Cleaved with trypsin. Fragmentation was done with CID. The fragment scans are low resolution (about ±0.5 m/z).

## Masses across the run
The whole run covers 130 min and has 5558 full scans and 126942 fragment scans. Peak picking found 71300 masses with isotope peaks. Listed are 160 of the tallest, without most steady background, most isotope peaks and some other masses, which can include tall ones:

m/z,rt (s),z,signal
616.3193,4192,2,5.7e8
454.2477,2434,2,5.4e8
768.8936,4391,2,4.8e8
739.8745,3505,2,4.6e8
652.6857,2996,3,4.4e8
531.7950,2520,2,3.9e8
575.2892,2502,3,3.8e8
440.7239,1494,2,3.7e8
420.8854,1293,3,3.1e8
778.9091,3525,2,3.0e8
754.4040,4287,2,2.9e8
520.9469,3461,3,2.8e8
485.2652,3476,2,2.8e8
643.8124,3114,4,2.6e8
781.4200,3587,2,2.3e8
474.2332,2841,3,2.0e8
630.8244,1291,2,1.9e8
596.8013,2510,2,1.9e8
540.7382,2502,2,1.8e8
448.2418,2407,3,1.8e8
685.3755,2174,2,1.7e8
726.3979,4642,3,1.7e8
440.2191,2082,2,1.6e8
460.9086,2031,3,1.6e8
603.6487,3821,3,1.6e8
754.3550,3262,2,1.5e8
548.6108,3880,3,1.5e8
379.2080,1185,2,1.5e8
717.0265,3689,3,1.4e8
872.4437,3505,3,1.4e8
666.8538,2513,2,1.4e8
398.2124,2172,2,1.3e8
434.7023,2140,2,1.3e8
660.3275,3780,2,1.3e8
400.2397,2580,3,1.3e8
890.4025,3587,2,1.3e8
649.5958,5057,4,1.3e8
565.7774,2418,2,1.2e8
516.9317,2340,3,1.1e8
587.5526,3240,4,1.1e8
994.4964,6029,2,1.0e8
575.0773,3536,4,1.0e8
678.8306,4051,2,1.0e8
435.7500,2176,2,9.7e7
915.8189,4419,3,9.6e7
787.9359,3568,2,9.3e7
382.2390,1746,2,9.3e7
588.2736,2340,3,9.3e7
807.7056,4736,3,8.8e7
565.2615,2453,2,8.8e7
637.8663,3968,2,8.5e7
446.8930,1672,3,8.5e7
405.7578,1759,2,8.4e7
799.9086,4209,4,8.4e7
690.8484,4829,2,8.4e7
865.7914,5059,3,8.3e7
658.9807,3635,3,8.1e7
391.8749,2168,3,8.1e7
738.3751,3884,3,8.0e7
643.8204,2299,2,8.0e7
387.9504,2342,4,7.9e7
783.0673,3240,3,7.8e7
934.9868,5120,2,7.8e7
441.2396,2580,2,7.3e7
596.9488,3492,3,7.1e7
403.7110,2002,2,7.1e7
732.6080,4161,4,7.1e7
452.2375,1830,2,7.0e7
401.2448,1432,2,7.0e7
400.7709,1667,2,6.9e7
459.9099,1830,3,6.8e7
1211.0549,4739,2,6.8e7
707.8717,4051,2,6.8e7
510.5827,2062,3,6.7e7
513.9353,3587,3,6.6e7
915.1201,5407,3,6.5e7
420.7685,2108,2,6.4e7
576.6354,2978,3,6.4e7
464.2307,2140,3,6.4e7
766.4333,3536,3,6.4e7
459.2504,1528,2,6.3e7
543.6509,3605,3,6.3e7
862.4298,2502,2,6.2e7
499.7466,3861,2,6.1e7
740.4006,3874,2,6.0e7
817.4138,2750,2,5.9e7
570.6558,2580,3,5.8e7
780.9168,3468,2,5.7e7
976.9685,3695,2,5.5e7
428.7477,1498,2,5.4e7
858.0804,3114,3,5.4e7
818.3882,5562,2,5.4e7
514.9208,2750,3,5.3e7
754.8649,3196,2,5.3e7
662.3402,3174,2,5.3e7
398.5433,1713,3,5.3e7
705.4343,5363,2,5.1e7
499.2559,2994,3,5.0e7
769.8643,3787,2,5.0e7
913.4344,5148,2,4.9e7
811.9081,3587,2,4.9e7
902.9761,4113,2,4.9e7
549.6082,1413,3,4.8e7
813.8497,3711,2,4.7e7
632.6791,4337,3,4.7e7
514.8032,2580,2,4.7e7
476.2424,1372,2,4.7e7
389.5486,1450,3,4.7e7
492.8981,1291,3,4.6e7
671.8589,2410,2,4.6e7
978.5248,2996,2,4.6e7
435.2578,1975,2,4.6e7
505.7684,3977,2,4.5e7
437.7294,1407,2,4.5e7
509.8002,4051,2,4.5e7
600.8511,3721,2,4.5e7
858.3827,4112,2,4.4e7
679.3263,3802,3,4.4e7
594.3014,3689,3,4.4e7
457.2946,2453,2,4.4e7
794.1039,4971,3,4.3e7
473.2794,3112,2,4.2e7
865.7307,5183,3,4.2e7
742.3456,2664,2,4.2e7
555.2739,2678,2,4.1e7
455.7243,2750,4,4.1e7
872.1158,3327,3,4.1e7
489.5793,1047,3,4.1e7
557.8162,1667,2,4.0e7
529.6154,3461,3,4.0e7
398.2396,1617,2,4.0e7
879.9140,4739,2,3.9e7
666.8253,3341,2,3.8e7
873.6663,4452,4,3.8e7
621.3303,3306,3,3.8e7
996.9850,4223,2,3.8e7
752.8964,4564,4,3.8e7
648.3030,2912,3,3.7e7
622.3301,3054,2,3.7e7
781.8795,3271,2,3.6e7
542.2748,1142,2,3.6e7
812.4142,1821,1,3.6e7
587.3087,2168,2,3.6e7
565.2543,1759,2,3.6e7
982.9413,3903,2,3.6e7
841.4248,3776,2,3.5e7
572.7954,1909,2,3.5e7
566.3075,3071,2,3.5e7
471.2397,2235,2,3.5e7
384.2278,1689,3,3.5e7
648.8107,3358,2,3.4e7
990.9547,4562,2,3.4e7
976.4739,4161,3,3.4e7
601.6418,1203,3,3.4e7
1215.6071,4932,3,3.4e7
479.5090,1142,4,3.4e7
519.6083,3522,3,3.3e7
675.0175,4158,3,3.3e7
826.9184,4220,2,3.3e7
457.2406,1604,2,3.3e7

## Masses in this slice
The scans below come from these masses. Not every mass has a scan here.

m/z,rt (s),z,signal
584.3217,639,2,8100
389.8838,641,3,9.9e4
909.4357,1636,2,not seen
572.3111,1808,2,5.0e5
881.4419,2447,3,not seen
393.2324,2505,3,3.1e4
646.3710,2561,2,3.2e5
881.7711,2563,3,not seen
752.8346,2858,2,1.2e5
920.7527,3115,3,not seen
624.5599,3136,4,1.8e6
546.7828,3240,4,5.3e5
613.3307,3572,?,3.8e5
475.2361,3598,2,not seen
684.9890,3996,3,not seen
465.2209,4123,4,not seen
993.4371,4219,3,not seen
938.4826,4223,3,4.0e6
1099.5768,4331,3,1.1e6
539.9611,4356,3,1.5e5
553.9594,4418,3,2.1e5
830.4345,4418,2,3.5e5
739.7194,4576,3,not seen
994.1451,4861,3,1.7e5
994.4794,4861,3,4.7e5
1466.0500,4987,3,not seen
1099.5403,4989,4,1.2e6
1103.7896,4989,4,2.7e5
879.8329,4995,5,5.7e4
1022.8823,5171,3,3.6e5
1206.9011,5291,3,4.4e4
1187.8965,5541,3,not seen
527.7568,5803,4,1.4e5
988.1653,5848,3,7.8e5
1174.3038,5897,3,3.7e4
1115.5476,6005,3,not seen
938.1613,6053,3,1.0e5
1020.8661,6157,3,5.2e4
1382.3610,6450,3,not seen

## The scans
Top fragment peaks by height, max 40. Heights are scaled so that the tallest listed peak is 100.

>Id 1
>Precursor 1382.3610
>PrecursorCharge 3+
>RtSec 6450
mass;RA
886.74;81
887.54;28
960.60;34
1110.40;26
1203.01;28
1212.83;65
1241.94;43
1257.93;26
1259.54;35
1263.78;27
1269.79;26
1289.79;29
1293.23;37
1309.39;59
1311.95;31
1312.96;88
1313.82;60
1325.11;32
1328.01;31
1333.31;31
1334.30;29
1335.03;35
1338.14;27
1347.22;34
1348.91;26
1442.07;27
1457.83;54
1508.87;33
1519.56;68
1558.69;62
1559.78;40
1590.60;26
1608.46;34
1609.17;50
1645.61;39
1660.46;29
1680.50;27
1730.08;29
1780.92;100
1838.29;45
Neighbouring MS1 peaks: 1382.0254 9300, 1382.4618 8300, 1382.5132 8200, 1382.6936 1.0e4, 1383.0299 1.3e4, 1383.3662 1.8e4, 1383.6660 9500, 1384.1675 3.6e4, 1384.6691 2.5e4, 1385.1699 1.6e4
Leading candidate: NPFLITDEVVDYISGGGFSN[Deamidated]VFPRPPYQEEAVAQFLK
Chance of being right: 30%
Other contenders: NPFLITDEVVDYISGGGFSNVFPRPPYQEEAVAQFLK isolated at M+1, probability 25%; NPFLITDEVVDYISGGGFSNVFPRPPYQEEAVAQ[Deamidated]FLK, probability 5%; NPFLITDEVVDYISGGGFSNVFPRPPYQ[Deamidated]EEAVAQFLK, probability 5%; another sequence or form, probability 35%
Annotation, assuming the first: 960.60 [y(16)^2], 1241.94 [y(22)^2], 1519.56 [y(13) or b(13)], 1558.69 [y(28)^2], 1608.46 [y(29)^2], 1730.08 [y(31)^2], 1780.92 [y(32)^2]

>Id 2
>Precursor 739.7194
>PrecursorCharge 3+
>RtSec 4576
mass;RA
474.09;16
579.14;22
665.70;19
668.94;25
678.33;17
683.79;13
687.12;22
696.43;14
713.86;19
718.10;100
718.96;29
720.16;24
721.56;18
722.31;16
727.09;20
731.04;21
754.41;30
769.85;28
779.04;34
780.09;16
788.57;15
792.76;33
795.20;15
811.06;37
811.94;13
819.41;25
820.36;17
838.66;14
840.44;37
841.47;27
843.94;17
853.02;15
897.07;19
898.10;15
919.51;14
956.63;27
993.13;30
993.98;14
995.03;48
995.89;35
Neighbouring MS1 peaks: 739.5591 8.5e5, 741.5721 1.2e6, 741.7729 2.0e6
Leading candidate: none found

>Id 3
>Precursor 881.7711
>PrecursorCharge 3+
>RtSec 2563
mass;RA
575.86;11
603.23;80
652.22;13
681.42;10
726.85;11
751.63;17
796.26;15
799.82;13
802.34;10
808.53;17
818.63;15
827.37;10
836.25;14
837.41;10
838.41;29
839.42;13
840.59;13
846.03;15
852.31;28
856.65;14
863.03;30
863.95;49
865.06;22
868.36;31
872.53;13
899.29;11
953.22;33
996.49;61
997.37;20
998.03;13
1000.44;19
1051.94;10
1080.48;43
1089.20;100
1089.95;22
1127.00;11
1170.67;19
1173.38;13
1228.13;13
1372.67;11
Leading candidate: TSDYGQSETATPALAQPQ[Deamidated]PAKPVER
Chance of being right: 45%
Other contenders: TSDYGQSETATPALAQ[Deamidated]PQPAKPVER, probability 40%; another sequence or form, probability 15%
Annotation, assuming the first: 575.86 [y(10)^2], 652.22 [b(6)], 681.42 [y(6)-18], 796.26 [y(7)], 802.34 [y(15)^2 or b(16)-18^2], 838.41 [y(16)^2], 868.36 [b(8)], 953.22 [y(18)^2], 996.49 [y(19)^2], 1089.20 [y(21)^2], 1170.67 [y(22)^2 or b(23)^2], 1228.13 [y(23)^2]

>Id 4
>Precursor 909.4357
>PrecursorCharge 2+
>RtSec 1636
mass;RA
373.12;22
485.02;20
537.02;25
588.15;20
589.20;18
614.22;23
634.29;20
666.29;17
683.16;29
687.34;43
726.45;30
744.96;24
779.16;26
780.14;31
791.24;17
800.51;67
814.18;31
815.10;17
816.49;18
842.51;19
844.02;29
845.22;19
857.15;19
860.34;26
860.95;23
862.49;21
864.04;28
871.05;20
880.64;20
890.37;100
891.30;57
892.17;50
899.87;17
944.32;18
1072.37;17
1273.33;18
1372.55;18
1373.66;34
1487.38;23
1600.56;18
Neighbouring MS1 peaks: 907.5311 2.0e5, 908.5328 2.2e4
Leading candidate: RQAEEAEEQSNTNLAK
Chance of being right: 90%
Annotation: 485.02 [b(4)], 614.22 [b(5)], 687.34 [b(12)^2], 814.18 [b(7)], 815.10 [b(7) M+1], 1373.66 [b(12)], 1487.38 [b(13)], 1600.56 [b(14)]

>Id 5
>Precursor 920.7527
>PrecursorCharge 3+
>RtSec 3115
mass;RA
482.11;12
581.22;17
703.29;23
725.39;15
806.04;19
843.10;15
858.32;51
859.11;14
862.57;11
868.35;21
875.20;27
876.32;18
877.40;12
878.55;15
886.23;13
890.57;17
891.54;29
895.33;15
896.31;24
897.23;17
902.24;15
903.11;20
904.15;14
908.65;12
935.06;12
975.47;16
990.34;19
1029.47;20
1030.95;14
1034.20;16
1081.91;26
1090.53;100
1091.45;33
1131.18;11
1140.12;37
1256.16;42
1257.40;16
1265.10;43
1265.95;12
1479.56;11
Leading candidate: ASGEHVTEEEIESLMKDGDKNNDGR
Chance of being right: 90%
Annotation: 482.11 [b(5)], 581.22 [b(6)], 703.29 [y(6)], 725.39 [y(13)^2], 858.32 [y(8)-17], 868.35 [y(23)^3], 875.20 [y(8)], 876.32 [y(8) M+1], 886.23 [b(16)^2], 975.47 [y(17)^2], 990.34 [y(9)], 1029.47 [b(19)^2], 1030.95 [y(18)-18^2], 1090.53 [y(19)^2], 1131.18 [y(20)-18^2], 1140.12 [y(20)^2], 1256.16 [b(23)-18^2], 1265.10 [b(23)^2]

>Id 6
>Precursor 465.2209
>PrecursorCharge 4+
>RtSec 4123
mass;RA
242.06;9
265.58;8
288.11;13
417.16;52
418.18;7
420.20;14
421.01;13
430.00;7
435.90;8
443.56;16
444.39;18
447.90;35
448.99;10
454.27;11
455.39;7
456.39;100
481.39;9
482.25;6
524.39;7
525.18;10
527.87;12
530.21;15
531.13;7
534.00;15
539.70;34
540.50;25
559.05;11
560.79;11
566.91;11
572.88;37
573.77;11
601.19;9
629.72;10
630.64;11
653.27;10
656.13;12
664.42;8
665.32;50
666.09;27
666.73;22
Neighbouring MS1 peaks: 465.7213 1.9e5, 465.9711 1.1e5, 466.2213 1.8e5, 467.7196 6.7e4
Leading candidate: no peptide assigned

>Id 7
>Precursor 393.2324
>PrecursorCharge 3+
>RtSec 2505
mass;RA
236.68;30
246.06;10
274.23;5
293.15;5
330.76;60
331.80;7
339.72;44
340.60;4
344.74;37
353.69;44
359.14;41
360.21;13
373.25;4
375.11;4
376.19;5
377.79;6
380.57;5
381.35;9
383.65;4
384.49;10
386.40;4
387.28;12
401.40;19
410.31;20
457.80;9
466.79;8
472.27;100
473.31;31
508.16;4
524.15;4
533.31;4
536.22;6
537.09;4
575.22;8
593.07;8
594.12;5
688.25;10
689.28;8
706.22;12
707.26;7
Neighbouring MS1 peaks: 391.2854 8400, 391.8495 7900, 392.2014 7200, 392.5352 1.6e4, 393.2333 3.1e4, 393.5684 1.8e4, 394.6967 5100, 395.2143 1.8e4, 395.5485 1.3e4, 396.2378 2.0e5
Leading candidate: EKGDYILIVK
Chance of being right: 85%
Other contenders: another sequence or form, probability 15%
Annotation: 236.68 [y(4)^2], 246.06 [y(2)], 293.15 [y(5)^2], 353.69 [b(6)^2], 359.14 [y(3)], 360.21 [y(3) M+1], 387.28 [p-18^3], 410.31 [b(7)^2], 457.80 [b(8)-18^2], 466.79 [b(8)^2], 472.27 [y(4)], 473.31 [y(4) M+1], 593.07 [b(5)], 688.25 [b(6)-18], 706.22 [b(6)], 707.26 [b(6) M+1]

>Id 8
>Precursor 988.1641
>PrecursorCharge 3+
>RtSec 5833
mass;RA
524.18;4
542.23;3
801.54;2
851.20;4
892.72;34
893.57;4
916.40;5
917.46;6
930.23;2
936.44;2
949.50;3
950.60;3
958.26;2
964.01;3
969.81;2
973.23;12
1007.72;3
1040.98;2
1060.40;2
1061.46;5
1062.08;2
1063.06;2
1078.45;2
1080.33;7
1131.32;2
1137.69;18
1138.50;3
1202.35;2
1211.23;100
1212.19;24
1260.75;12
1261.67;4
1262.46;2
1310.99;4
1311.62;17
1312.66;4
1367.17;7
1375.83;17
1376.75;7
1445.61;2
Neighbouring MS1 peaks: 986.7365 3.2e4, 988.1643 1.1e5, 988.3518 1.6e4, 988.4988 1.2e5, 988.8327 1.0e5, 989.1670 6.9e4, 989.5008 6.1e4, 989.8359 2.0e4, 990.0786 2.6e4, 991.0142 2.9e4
Leading candidate: VLETVFDDVIMVDVLDSGDSAHLTLMK
Chance of being right: 90%
Annotation: 524.18 [b(5)-18], 542.23 [b(5)], 851.20 [y(16)^2], 916.40 [y(17)^2], 964.01 [y(18)-18^2], 973.23 [y(18)^2], 1080.33 [y(20)^2], 1137.69 [y(21)^2], 1211.23 [y(22)^2], 1260.75 [y(23)^2], 1311.62 [y(24)^2], 1375.83 [y(25)^2]

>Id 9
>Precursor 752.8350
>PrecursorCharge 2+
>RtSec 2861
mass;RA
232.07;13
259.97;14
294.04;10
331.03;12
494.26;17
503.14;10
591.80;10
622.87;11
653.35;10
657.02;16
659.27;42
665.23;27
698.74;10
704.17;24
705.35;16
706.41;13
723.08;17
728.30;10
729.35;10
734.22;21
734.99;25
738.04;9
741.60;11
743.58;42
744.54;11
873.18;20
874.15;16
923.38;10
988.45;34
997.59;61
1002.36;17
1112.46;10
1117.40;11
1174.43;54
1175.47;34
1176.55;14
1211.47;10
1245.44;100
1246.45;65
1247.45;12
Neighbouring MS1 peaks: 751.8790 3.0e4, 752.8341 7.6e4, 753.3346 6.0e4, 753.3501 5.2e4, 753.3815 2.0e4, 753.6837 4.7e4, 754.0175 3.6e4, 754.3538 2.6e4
Leading candidate: C[Carbamidomethyl]VAGDEESYTVFK
Chance of being right: 99%
Annotation: 232.07 [a(2)], 259.97 [b(2)], 294.04 [y(2)], 331.03 [b(3)], 494.26 [y(4)], 503.14 [b(5)], 743.58 [p-18^2], 873.18 [y(7)], 1002.36 [y(8)], 1112.46 [b(10)], 1117.40 [y(9)], 1174.43 [y(10)], 1175.47 [y(10) M+1], 1211.47 [b(11)], 1245.44 [y(11)], 1246.45 [y(11) M+1]

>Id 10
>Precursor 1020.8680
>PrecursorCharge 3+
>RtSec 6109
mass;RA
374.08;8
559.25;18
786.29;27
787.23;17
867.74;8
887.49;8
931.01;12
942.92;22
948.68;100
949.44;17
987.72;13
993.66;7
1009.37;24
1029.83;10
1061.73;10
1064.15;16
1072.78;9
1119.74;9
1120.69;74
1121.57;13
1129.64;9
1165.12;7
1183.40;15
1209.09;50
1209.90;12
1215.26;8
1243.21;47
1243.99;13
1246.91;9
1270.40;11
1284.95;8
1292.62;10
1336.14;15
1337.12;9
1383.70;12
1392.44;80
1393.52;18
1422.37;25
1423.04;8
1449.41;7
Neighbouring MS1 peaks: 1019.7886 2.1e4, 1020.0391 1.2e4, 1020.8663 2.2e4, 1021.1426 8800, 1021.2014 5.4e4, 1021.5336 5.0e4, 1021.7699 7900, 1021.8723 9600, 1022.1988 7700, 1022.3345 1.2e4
Leading candidate: ASGSSAPSSTPGTVSLSTARTTPAPGTATSVKK
Chance of being right: 60%
Other contenders: another sequence or form, probability 40%
Annotation: 374.08 [y(3)], 867.74 [y(27)^3], 1165.12 [y(24)^2], 1209.09 [y(25)^2], 1243.21 [y(26)-18^2], 1336.14 [y(28)^2], 1423.04 [y(30)^2]

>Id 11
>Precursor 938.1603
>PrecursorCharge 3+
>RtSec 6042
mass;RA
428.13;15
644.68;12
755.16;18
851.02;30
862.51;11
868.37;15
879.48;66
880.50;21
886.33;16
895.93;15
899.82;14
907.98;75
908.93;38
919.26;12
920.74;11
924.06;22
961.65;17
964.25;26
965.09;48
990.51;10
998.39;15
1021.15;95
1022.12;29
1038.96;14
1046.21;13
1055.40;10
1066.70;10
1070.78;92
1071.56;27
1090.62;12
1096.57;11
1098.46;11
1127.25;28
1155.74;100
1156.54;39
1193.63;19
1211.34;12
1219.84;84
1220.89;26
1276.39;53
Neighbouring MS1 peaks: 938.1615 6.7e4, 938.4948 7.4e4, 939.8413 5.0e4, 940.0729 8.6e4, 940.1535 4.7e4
Leading candidate: FNIQGLVIIGGFEAYTGGLELMEGRK
Chance of being right: 90%
Annotation: 851.02 [y(15)^2], 862.51 [y(7) or b(16)^2], 879.48 [y(16)^2], 907.98 [y(17)^2], 1021.15 [y(19)^2], 1070.78 [y(20)^2], 1127.25 [y(21)^2], 1155.74 [y(22)^2], 1219.84 [y(23)^2], 1276.39 [y(24)^2]

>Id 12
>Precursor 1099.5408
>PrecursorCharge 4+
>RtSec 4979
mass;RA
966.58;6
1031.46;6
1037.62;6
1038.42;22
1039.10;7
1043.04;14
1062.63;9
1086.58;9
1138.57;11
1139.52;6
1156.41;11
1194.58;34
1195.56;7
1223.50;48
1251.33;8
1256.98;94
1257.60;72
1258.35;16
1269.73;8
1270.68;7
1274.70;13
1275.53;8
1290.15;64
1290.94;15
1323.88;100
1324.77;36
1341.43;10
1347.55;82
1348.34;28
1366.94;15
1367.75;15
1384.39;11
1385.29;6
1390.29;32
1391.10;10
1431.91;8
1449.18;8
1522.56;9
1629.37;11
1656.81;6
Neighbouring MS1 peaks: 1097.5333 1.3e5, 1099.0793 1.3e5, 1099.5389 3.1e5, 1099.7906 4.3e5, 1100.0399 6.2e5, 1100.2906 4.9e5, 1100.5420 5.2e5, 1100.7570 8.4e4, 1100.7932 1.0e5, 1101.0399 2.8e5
Leading candidate: LNQATVTSNRPGLFYGQC[Carbamidomethyl]SEIC[Carbamidomethyl]GSNHSFMPIVLEMVPLK
Chance of being right: 90%
Annotation: 1039.10 [b(19)-18^2], 1043.04 [b(28)^3], 1086.58 [y(19)^2 or b(29)^3], 1138.57 [y(10)], 1139.52 [y(10) M+1], 1156.41 [y(30)^3], 1194.58 [y(21)^2 or y(31)^3], 1223.50 [y(32)^3], 1256.98 [y(33)^3], 1269.73 [y(11)], 1270.68 [y(11) M+1], 1274.70 [y(22)^2], 1290.15 [y(34)^3], 1323.88 [y(35)^3], 1347.55 [y(36)^3], 1390.29 [y(37)^3], 1522.56 [y(26)^2], 1629.37 [b(29)^2]

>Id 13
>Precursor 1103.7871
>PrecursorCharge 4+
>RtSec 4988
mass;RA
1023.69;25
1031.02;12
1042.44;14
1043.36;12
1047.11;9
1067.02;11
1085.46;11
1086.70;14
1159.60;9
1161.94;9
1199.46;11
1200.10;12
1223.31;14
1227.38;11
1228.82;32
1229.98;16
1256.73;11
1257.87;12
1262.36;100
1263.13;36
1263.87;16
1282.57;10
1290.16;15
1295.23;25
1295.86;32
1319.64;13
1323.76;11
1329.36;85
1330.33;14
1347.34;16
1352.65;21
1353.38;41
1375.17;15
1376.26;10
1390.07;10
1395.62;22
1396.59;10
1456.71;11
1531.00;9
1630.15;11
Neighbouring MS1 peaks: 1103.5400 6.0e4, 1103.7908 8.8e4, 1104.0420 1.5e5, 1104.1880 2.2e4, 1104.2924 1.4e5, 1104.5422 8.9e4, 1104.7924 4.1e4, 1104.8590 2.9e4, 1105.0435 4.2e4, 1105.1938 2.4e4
Leading candidate: LNQATVTSNRPGLFYGQC[Carbamidomethyl]SEIC[Carbamidomethyl]GSNHSFMPIVLEM[Oxidation]VPLK isolated at M+1
Chance of being right: 30%
Other contenders: LNQATVTSN[Deamidated]RPGLFYGQC[Carbamidomethyl]SEIC[Carbamidomethyl]GSNHSFMPIVLEM[Oxidation]VPLK, probability 10%; LN[Deamidated]QATVTSNRPGLFYGQC[Carbamidomethyl]SEIC[Carbamidomethyl]GSNHSFMPIVLEM[Oxidation]VPLK, probability 10%; LNQ[Deamidated]ATVTSNRPGLFYGQC[Carbamidomethyl]SEIC[Carbamidomethyl]GSNHSFMPIVLEM[Oxidation]VPLK, probability 5%; another sequence or form, probability 45%
Annotation, assuming the first: 1228.82 [y(32)^3], 1262.36 [y(33)^3], 1282.57 [y(22)^2], 1329.36 [y(35)^3], 1375.17 [y(24)^2], 1395.62 [y(37)^3], 1456.71 [y(25)^2]

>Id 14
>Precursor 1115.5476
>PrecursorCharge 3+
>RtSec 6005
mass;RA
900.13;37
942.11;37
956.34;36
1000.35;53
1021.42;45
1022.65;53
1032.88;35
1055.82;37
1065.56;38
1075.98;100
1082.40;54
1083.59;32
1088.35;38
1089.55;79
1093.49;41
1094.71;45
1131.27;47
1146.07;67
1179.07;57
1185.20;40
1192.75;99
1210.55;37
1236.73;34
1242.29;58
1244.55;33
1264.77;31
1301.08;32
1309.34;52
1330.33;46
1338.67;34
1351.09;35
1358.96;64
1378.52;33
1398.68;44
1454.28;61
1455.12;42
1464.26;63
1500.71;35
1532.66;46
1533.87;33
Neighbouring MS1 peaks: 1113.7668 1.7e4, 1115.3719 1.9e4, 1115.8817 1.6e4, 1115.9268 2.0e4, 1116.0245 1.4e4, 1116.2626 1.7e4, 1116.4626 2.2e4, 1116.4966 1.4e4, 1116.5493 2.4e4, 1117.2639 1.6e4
Leading candidate: EALISSFLQGTSQAVSAQMSESAGFADLVGQSK
Chance of being right: 60%
Other contenders: another sequence or form, probability 40%
Annotation: 956.34 [y(19)^2], 1021.42 [y(10)], 1264.77 [b(25)^2], 1532.66 [b(15)]

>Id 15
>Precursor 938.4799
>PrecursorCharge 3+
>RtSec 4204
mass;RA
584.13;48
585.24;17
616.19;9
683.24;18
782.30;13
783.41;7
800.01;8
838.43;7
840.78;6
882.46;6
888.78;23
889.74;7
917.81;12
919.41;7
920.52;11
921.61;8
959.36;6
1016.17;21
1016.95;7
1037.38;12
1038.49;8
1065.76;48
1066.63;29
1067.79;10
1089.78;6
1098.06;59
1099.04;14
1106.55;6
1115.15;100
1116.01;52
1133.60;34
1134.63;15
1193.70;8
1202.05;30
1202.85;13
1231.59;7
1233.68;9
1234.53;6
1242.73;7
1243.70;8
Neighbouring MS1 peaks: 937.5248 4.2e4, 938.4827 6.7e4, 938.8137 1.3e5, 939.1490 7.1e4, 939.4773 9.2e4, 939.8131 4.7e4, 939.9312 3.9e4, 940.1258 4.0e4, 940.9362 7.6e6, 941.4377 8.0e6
Leading candidate: HGLSDPSEITPPIQAQDMIVVPSAPGR isolated at M+1
Chance of being right: 80%
Other contenders: another sequence or form, probability 20%
Annotation: 584.13 [y(6)], 585.24 [y(6) M+1], 616.19 [b(12)^2], 683.24 [y(7)], 782.30 [y(8)], 783.41 [y(8) M+1], 888.78 [y(17)^2], 959.36 [b(18)^2], 1016.17 [b(19)^2], 1037.38 [b(10)], 1038.49 [b(10) M+1], 1065.76 [b(20)^2], 1115.15 [b(21)^2], 1231.59 [b(12)], 1233.68 [b(24)-18^2], 1242.73 [b(24)^2]

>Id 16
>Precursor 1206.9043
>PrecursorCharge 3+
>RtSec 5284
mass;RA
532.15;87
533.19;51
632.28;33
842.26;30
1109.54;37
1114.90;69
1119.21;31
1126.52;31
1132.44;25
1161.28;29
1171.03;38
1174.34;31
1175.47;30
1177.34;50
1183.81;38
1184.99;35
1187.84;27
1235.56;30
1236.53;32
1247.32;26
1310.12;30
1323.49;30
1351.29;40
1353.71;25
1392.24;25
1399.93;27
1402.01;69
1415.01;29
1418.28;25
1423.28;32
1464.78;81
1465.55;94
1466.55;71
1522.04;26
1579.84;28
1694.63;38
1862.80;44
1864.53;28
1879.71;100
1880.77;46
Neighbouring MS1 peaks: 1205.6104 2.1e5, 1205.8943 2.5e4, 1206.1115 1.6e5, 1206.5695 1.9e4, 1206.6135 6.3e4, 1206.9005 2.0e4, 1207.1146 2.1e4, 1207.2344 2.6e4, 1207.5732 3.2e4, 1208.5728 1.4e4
Leading candidate: TYLQALPYFDRLDYVSMMC[Carbamidomethyl]NEQAYSIAVEK
Chance of being right: 40%
Other contenders: TYLQALPYFDRLDYVSMMC[Carbamidomethyl]NEQAYSLAVEK, probability 20%; another sequence or form, probability 40%
Annotation, assuming the first: 1119.21 [y(28)^3], 1465.55 [y(24)^2], 1522.04 [y(25)^2 or b(25)-18^2], 1579.84 [b(13)-17]

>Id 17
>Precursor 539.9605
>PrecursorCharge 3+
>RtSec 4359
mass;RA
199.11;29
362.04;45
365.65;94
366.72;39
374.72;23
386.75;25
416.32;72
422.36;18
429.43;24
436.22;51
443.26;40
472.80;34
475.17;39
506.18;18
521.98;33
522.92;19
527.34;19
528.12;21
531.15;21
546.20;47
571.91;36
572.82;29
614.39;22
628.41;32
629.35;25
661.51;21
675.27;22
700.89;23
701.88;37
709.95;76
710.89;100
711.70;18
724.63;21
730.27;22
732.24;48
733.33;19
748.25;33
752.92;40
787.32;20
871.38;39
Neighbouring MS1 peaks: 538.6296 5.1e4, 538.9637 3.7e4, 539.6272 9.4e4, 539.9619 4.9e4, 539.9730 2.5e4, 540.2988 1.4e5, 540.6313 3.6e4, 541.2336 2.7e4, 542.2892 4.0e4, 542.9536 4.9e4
Leading candidate: GTKEAVSGGVMGAVGVAK
Chance of being right: 45%
Other contenders: another sequence or form, probability 55%
Annotation: 416.32 [b(4) or y(9)^2], 527.34 [y(6)-17], 700.89 [b(16)^2], 730.27 [b(8) or y(16)^2], 732.24 [y(8)], 733.33 [y(8) M+1], 787.32 [b(9)]

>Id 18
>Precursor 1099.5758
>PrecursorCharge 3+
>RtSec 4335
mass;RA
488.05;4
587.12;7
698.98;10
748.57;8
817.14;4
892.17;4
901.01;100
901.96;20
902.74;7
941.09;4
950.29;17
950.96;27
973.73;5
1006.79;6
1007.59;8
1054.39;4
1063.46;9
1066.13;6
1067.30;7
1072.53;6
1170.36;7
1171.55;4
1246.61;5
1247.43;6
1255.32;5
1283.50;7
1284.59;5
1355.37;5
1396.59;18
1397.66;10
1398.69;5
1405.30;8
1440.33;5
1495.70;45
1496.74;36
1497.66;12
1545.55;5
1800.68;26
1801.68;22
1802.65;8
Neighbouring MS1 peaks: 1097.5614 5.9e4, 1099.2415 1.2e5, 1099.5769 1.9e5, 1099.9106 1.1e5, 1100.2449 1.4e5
Leading candidate: VVIKEDGTQSLIIVPASPSDSGEWTVVAQNR isolated at M+1
Chance of being right: 90%
Annotation: 488.05 [y(4)], 587.12 [y(5)], 698.98 [b(13)^2], 901.01 [y(17)^2], 950.96 [y(18)^2], 1006.79 [y(19)^2], 1054.39 [y(20)-18^2], 1063.46 [y(20)^2], 1066.13 [y(30)^3], 1170.36 [b(11)], 1171.55 [b(11) M+1], 1283.50 [b(12)], 1284.59 [b(12) M+1], 1396.59 [b(13)], 1397.66 [b(13) M+1], 1440.33 [b(28)^2], 1495.70 [b(14)], 1496.74 [b(14) M+1], 1545.55 [y(14)], 1800.68 [y(17)], 1801.68 [y(17) M+1]

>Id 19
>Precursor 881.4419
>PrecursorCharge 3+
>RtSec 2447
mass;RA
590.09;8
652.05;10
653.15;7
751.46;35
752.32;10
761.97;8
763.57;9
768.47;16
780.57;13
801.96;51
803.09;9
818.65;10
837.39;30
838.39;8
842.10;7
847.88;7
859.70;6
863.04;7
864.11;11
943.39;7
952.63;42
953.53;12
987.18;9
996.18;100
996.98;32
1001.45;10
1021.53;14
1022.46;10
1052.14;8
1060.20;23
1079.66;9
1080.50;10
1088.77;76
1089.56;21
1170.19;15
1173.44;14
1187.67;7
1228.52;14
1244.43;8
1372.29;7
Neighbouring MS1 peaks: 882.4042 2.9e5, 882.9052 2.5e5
Leading candidate: TSDYGQSETATPALAQPQPAKPVER
Chance of being right: 90%
Annotation: 751.46 [y(14)^2], 780.57 [y(22)^3], 801.96 [y(15)^2], 837.39 [y(16)^2], 847.88 [y(24)^3], 859.70 [b(17)^2], 943.39 [y(18)-18^2], 952.63 [y(18)^2], 987.18 [y(19)-18^2], 996.18 [y(19)^2], 1021.53 [y(9)], 1022.46 [y(9) M+1], 1060.20 [y(20)^2], 1079.66 [y(21)-18^2], 1088.77 [y(21)^2], 1170.19 [b(23)^2 or y(22)^2]

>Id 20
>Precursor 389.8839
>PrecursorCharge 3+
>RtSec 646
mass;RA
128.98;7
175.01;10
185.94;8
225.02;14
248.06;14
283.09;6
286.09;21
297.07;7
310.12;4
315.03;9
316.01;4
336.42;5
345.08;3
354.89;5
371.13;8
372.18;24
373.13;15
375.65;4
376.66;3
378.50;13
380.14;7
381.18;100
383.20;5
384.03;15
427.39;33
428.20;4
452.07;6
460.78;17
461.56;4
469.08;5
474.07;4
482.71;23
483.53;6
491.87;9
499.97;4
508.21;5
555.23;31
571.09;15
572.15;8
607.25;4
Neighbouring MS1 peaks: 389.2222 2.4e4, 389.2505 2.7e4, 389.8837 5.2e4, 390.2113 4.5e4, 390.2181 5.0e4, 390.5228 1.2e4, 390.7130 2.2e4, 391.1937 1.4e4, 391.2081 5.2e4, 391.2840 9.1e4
Leading candidate: GKEPGKPPETK
Chance of being right: 99%
Annotation: 128.98 [y(1)-18], 185.94 [b(2)], 248.06 [y(2)], 286.09 [y(5)^2], 297.07 [b(3)-18], 315.03 [b(3)], 371.13 [y(10)^3], 378.50 [y(7)^2], 427.39 [y(8)^2], 460.78 [b(9)^2], 469.08 [b(5)], 474.07 [y(4)], 482.71 [y(9)-18^2], 491.87 [y(9)^2], 571.09 [y(5)]

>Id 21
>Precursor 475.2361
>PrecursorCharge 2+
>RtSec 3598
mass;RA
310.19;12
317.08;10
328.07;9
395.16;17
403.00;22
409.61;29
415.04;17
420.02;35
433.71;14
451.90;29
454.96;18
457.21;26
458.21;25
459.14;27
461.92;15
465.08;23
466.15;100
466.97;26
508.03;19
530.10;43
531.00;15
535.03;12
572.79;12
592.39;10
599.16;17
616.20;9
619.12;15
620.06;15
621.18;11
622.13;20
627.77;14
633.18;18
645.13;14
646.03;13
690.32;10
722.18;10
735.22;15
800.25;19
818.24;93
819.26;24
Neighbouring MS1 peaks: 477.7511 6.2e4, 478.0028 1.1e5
Leading candidate: ITISDCGQL
Chance of being right: 99%
Annotation: 310.19 [b(3)-18], 317.08 [y(3)], 328.07 [b(3)], 415.04 [b(4)], 420.02 [y(4)], 466.15 [p-18^2], 530.10 [b(5)], 531.00 [b(5) M+1], 535.03 [y(5)], 622.13 [y(6)], 633.18 [b(6)], 735.22 [y(7)], 800.25 [b(8)-18], 818.24 [b(8)]

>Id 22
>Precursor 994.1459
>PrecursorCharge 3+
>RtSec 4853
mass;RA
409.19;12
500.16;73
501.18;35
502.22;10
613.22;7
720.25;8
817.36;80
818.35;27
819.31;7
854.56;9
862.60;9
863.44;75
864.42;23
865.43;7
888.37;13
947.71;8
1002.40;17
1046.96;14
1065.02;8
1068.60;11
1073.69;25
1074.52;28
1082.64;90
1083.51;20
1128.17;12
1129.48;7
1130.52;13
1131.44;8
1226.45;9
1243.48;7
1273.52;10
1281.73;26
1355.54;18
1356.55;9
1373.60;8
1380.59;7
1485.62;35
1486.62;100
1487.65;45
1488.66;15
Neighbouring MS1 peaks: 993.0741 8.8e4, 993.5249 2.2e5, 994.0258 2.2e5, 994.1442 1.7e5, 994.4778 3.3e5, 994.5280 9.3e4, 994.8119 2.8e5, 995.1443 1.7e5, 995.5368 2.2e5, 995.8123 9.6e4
Leading candidate: VDHFVQWGVDNYNYLQNAPPGFFPR
Chance of being right: 90%
Annotation: 409.19 [y(7)^2], 720.25 [y(6)], 817.36 [y(7)], 818.35 [y(7) M+1], 888.37 [y(8)], 1002.40 [y(9)], 1046.96 [b(17)^2], 1068.60 [b(9)], 1073.69 [b(18)-18^2], 1082.64 [b(18)^2], 1128.17 [y(19)^2], 1130.52 [y(10)], 1131.44 [y(10) M+1], 1243.48 [y(11)], 1281.73 [b(22)^2], 1355.54 [b(23)^2]

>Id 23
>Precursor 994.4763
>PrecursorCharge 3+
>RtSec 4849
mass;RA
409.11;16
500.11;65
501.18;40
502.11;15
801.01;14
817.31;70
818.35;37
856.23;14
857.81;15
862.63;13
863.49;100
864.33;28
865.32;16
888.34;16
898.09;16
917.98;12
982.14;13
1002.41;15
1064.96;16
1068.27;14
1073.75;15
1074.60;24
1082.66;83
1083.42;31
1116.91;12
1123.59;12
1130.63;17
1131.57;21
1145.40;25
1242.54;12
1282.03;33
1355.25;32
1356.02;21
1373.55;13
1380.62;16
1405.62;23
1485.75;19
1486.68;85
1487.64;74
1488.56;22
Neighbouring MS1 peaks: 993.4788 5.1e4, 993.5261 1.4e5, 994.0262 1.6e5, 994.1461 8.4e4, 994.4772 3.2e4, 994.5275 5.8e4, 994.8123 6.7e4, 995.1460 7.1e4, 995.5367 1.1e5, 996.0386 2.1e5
Leading candidate: VDHFVQWGVDNYNYLQNAPPGFFPR isolated at M+1
Chance of being right: 75%
Other contenders: VDHFVQWGVDNYN[Deamidated]YLQNAPPGFFPR, probability 5%; another sequence or form, probability 20%
Annotation, assuming the first: 409.11 [y(7)^2], 817.31 [y(7)], 818.35 [y(7) M+1], 888.34 [y(8)], 1002.41 [y(9)], 1068.27 [b(9)], 1073.75 [b(18)-18^2 or b(18)-17^2], 1082.66 [b(18)^2], 1130.63 [y(10)], 1282.03 [b(22)^2], 1355.25 [b(23)^2]

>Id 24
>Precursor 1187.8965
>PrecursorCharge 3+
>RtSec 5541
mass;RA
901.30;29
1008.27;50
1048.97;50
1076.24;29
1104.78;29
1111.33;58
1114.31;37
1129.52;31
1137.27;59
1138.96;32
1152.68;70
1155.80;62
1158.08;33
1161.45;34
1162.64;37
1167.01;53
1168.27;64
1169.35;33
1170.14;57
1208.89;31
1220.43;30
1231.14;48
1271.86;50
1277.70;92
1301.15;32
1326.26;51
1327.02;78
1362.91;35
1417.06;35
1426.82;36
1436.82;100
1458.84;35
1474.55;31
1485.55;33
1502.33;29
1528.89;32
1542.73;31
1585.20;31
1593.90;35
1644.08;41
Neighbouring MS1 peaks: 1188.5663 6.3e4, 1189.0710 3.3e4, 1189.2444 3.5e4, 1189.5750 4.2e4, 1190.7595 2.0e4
Leading candidate: TYLQALPYFDRLDYVSMMCNEQAYSIAVEK
Chance of being right: 70%
Other contenders: TYLQALPYFDRLDYVSMMCNEQAYSLAVEK, probability 15%; another sequence or form, probability 15%
Annotation, assuming the first: 1104.78 [b(18)^2], 1277.70 [b(21)^2], 1436.82 [y(24)^2], 1458.84 [b(24)^2], 1485.55 [y(13)], 1502.33 [b(25)^2], 1528.89 [y(26)^2], 1644.08 [b(28)^2]

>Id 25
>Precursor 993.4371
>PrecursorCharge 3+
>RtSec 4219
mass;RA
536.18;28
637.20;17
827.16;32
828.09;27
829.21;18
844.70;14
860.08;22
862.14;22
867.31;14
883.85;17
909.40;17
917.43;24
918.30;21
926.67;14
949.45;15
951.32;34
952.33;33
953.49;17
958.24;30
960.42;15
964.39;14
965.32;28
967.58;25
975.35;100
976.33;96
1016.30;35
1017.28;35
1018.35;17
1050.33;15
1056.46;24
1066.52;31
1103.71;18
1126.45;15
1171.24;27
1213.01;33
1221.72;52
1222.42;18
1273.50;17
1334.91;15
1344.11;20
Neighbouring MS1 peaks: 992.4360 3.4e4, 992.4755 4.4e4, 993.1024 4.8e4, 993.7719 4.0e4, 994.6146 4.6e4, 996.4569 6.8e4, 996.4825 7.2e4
Leading candidate: YQEDFENMKDQIYFMQTETPEYK isolated at M+1
Chance of being right: 45%
Other contenders: YQEDFEN[Deamidated]MKDQIYFMQTETPEYK, probability 10%; YQEDFENMKDQ[Deamidated]IYFMQTETPEYK, probability 5%; another sequence or form, probability 40%
Annotation, assuming the first: 536.18 [y(4) or b(4)], 637.20 [y(5)], 867.31 [y(7)], 909.40 [b(7)-17], 917.43 [b(14)-18^2], 926.67 [b(14)^2], 1126.45 [y(9)], 1171.24 [b(18)^2], 1221.72 [y(19)^2 or b(19)^2], 1273.50 [y(10)], 1334.91 [b(21)^2 or y(21)-18^2]

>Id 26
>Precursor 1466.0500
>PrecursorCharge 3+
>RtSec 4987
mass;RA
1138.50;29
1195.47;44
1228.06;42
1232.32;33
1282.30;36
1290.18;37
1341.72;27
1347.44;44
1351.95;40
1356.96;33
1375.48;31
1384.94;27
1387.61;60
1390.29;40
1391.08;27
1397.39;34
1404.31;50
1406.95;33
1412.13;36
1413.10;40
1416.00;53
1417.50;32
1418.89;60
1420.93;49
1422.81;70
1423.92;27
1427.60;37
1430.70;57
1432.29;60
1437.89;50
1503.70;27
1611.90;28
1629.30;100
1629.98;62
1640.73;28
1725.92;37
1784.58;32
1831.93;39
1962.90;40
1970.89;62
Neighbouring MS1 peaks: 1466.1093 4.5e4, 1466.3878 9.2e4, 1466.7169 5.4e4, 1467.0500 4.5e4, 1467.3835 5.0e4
Leading candidate: LNQATVTSNRPGLFYGQC[Carbamidomethyl]SEIC[Carbamidomethyl]GSNHSFMPIVLEMVPLK isolated at M+1
Chance of being right: 15%
Other contenders: LNQATVTSNRPGLFYGQC[Carbamidomethyl]SEIC[Carbamidomethyl]GSN[Deamidated]HSFMPIVLEMVPLK, probability 10%; LN[Deamidated]QATVTSNRPGLFYGQC[Carbamidomethyl]SEIC[Carbamidomethyl]GSNHSFMPIVLEMVPLK, probability 10%; LNQATVTSN[Deamidated]RPGLFYGQC[Carbamidomethyl]SEIC[Carbamidomethyl]GSNHSFMPIVLEMVPLK, probability 5%; another sequence or form, probability 60%
Annotation, assuming the first: 1138.50 [y(10)], 1290.18 [y(34)^3], 1347.44 [y(36)^3 or b(36)^3], 1390.29 [y(37)^3], 1503.70 [y(13)], 1629.30 [b(29)^2], 1640.73 [y(14)], 1970.89 [b(35)^2]

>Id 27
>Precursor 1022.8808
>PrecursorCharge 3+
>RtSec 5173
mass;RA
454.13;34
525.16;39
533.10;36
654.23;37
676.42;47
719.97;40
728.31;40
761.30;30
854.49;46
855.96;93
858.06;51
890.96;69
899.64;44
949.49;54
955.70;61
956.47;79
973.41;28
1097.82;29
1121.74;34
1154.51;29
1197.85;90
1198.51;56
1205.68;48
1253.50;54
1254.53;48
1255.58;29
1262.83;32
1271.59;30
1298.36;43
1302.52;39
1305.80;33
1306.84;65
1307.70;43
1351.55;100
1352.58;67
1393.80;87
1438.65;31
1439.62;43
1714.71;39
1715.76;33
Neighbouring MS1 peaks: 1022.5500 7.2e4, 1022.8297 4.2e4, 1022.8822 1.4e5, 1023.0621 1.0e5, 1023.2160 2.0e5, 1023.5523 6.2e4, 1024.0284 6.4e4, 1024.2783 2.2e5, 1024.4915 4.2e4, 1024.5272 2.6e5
Leading candidate: YTLPPGVDPTLVSSSLSPEGTLTVEAPLPK isolated at M+1
Chance of being right: 90%
Annotation: 454.13 [y(4)], 525.16 [y(5)], 654.23 [y(6)], 676.42 [y(13)^2], 719.97 [y(14)^2], 728.31 [b(7)], 854.49 [y(8)], 858.06 [b(17)^2], 956.47 [y(19)^2], 1097.82 [b(22)-18^2 or b(22)-17^2], 1154.51 [b(11)], 1253.50 [b(12)], 1254.53 [y(12)], 1255.58 [y(12) M+1], 1271.59 [b(25)^2], 1306.84 [b(26)^2], 1351.55 [y(13)], 1352.58 [y(13) M+1], 1438.65 [y(14)], 1714.71 [b(17)], 1715.76 [b(17) M+1]

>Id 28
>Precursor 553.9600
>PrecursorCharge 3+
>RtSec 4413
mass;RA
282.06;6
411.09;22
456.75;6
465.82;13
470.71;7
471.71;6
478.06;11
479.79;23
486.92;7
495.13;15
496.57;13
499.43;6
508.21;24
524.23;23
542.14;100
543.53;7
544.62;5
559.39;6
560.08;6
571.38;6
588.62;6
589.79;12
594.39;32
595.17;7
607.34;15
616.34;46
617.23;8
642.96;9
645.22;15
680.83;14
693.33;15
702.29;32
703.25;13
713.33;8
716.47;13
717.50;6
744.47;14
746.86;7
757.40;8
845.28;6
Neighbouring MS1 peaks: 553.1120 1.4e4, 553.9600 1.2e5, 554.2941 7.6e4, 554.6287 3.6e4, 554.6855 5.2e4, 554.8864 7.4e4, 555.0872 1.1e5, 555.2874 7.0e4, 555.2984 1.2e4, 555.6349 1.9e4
Leading candidate: EVAELAECIGSGLIQK
Chance of being right: 99%
Annotation: 282.06 [b(3)-18], 411.09 [b(4)-18], 470.71 [b(9)-18^2], 479.79 [b(9)^2], 508.21 [b(10)^2], 524.23 [y(10)^2 or b(5)-18], 542.14 [b(5)], 607.34 [y(12)-18^2], 616.34 [y(12)^2], 645.22 [y(6)], 680.83 [y(13)^2], 693.33 [b(14)^2], 702.29 [y(7)], 703.25 [y(7) M+1], 716.47 [y(14)^2], 845.28 [b(8)]

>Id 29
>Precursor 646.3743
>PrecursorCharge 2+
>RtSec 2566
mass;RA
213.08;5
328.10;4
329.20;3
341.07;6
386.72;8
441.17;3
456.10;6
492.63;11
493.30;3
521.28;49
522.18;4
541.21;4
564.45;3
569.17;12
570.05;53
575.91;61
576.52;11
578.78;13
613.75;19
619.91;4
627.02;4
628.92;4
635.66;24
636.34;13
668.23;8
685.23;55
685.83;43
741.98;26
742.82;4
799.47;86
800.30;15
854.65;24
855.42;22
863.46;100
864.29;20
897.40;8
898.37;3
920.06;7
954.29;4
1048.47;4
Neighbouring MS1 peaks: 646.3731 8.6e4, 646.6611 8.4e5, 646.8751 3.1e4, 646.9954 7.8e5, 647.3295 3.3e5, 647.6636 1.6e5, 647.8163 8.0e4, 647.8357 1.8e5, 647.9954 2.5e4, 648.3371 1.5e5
Leading candidate: no peptide assigned

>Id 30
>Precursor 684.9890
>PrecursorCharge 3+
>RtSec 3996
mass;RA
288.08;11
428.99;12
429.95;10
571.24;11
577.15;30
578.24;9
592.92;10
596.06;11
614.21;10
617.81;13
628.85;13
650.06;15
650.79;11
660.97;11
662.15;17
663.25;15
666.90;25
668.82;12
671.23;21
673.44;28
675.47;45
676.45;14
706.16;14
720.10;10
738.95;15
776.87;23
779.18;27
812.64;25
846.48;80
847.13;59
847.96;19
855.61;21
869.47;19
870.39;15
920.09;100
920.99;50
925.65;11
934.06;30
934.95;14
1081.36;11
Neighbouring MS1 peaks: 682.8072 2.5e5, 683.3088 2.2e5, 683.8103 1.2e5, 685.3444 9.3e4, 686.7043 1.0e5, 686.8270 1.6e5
Leading candidate: N[Deamidated]AENAIEALKEYEPEM[Oxidation]GK
Chance of being right: 45%
Other contenders: NAEN[Deamidated]AIEALKEYEPEM[Oxidation]GK, probability 25%; N[Deamidated]AENAIEALKEYEP[Oxidation]EMGK, probability 10%; another sequence or form, probability 20%
Annotation, assuming the first: 288.08 [a(3)], 577.15 [y(5)], 578.24 [y(5) M+1], 592.92 [b(11)^2], 614.21 [b(6)], 706.16 [y(6)], 738.95 [b(13)^2], 776.87 [y(13)^2], 812.64 [y(14)^2], 869.47 [y(15)^2 or y(7)], 934.06 [y(16)^2]

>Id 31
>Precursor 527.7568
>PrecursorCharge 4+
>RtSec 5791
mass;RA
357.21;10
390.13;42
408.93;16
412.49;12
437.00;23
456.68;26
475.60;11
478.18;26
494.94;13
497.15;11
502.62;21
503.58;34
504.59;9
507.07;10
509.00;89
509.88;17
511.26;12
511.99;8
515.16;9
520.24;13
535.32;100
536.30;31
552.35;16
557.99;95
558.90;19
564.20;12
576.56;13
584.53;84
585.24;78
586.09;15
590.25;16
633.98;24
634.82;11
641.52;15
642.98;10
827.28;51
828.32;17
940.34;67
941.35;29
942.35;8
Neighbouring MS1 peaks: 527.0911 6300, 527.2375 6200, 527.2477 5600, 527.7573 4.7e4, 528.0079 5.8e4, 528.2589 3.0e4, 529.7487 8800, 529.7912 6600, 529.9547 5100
Leading candidate: [Gln->pyro-Glu]-QPDLFKDIVNMLM[Oxidation]HHDR
Chance of being right: 80%
Other contenders: [Gln->pyro-Glu]-QPDLFKDIVNM[Oxidation]LMHHDR, probability 20%
Annotation, assuming the first: 390.13 [y(9)^3], 437.00 [b(4)], 478.18 [y(7)^2], 509.00 [y(12)^3], 511.26 [b(9)-18^2], 520.24 [b(9)^2], 535.32 [y(8)^2], 557.99 [y(13)^3], 564.20 [y(4)], 584.53 [y(9)^2], 633.98 [b(11)-18^2 or y(15)^3], 641.52 [y(10)^2], 642.98 [b(11)^2], 827.28 [b(7)], 828.32 [b(7) M+1], 940.34 [b(8)], 941.35 [b(8) M+1]

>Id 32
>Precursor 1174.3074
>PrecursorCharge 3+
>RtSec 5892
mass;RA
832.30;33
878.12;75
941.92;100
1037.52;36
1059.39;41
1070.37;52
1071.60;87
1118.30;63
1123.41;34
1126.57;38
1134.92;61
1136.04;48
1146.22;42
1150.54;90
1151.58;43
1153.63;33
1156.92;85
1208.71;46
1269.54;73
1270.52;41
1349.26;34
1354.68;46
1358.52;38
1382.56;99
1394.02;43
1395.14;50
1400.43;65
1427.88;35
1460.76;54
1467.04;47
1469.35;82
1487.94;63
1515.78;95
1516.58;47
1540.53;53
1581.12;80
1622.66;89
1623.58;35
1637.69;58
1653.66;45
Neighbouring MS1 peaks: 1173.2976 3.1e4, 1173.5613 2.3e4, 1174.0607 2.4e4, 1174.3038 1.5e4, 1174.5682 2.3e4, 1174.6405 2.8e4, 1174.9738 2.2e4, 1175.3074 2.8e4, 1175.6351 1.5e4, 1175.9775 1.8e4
Leading candidate: IIAPPERKYSVWIGGSILASLSTFQQMWITK
Chance of being right: 90%
Annotation: 878.12 [b(16)^2], 1070.37 [b(20)^2], 1126.57 [b(21)^2], 1269.54 [y(10)], 1270.52 [y(10) M+1], 1358.52 [b(25)^2], 1382.56 [y(11)], 1469.35 [y(12)], 1487.94 [b(27)^2], 1515.78 [y(26)^2], 1540.53 [y(13)], 1581.12 [b(28)^2], 1637.69 [b(29)^2], 1653.66 [y(14)]

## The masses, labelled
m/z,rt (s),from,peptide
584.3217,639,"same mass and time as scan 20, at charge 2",GKEPGKPPETK
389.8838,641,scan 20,GKEPGKPPETK
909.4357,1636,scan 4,RQAEEAEEQSNTNLAK
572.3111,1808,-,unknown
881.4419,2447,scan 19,TSDYGQSETATPALAQPQPAKPVER
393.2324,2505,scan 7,EKGDYILIVK
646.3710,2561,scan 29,unknown
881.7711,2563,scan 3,TSDYGQSETATPALAQPQ[Deamidated]PAKPVER (site uncertain)
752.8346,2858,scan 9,C[Carbamidomethyl]VAGDEESYTVFK
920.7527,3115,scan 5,ASGEHVTEEEIESLMKDGDKNNDGR
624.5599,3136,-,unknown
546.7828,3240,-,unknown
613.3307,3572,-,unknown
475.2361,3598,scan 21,ITISDCGQL
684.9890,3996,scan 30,N[Deamidated]AENAIEALKEYEPEM[Oxidation]GK (only a guess)
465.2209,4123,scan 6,unknown
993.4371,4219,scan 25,YQEDFENMKDQIYFMQTETPEYK isolated at M+1 (only a guess)
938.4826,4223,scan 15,HGLSDPSEITPPIQAQDMIVVPSAPGR isolated at M+1 (uncertain)
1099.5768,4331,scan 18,VVIKEDGTQSLIIVPASPSDSGEWTVVAQNR isolated at M+1
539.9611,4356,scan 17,GTKEAVSGGVMGAVGVAK (only a guess)
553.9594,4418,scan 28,EVAELAECIGSGLIQK
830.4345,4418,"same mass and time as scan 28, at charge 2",EVAELAECIGSGLIQK
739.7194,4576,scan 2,unknown
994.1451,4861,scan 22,VDHFVQWGVDNYNYLQNAPPGFFPR
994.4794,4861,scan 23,VDHFVQWGVDNYNYLQNAPPGFFPR isolated at M+1 (uncertain)
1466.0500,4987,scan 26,LNQATVTSNRPGLFYGQC[Carbamidomethyl]SEIC[Carbamidomethyl]GSNHSFMPIVLEMVPLK isolated at M+1 (only a guess)
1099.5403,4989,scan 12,LNQATVTSNRPGLFYGQC[Carbamidomethyl]SEIC[Carbamidomethyl]GSNHSFMPIVLEMVPLK
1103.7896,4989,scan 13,LNQATVTSNRPGLFYGQC[Carbamidomethyl]SEIC[Carbamidomethyl]GSNHSFMPIVLEM[Oxidation]VPLK isolated at M+1 (only a guess)
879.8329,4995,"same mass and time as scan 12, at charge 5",LNQATVTSNRPGLFYGQC[Carbamidomethyl]SEIC[Carbamidomethyl]GSNHSFMPIVLEMVPLK
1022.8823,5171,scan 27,YTLPPGVDPTLVSSSLSPEGTLTVEAPLPK isolated at M+1
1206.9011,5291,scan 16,TYLQALPYFDRLDYVSMMC[Carbamidomethyl]NEQAYSIAVEK (only a guess)
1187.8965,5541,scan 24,TYLQALPYFDRLDYVSMMCNEQAYSIAVEK (I or L uncertain)
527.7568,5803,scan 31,[Gln->pyro-Glu]-QPDLFKDIVNMLM[Oxidation]HHDR (site uncertain)
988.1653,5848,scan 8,VLETVFDDVIMVDVLDSGDSAHLTLMK
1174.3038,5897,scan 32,IIAPPERKYSVWIGGSILASLSTFQQMWITK
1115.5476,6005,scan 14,EALISSFLQGTSQAVSAQMSESAGFADLVGQSK (uncertain)
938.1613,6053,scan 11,FNIQGLVIIGGFEAYTGGLELMEGRK
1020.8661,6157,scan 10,ASGSSAPSSTPGTVSLSTARTTPAPGTATSVKK (uncertain)
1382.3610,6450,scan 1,NPFLITDEVVDYISGGGFSN[Deamidated]VFPRPPYQEEAVAQFLK (only a guess)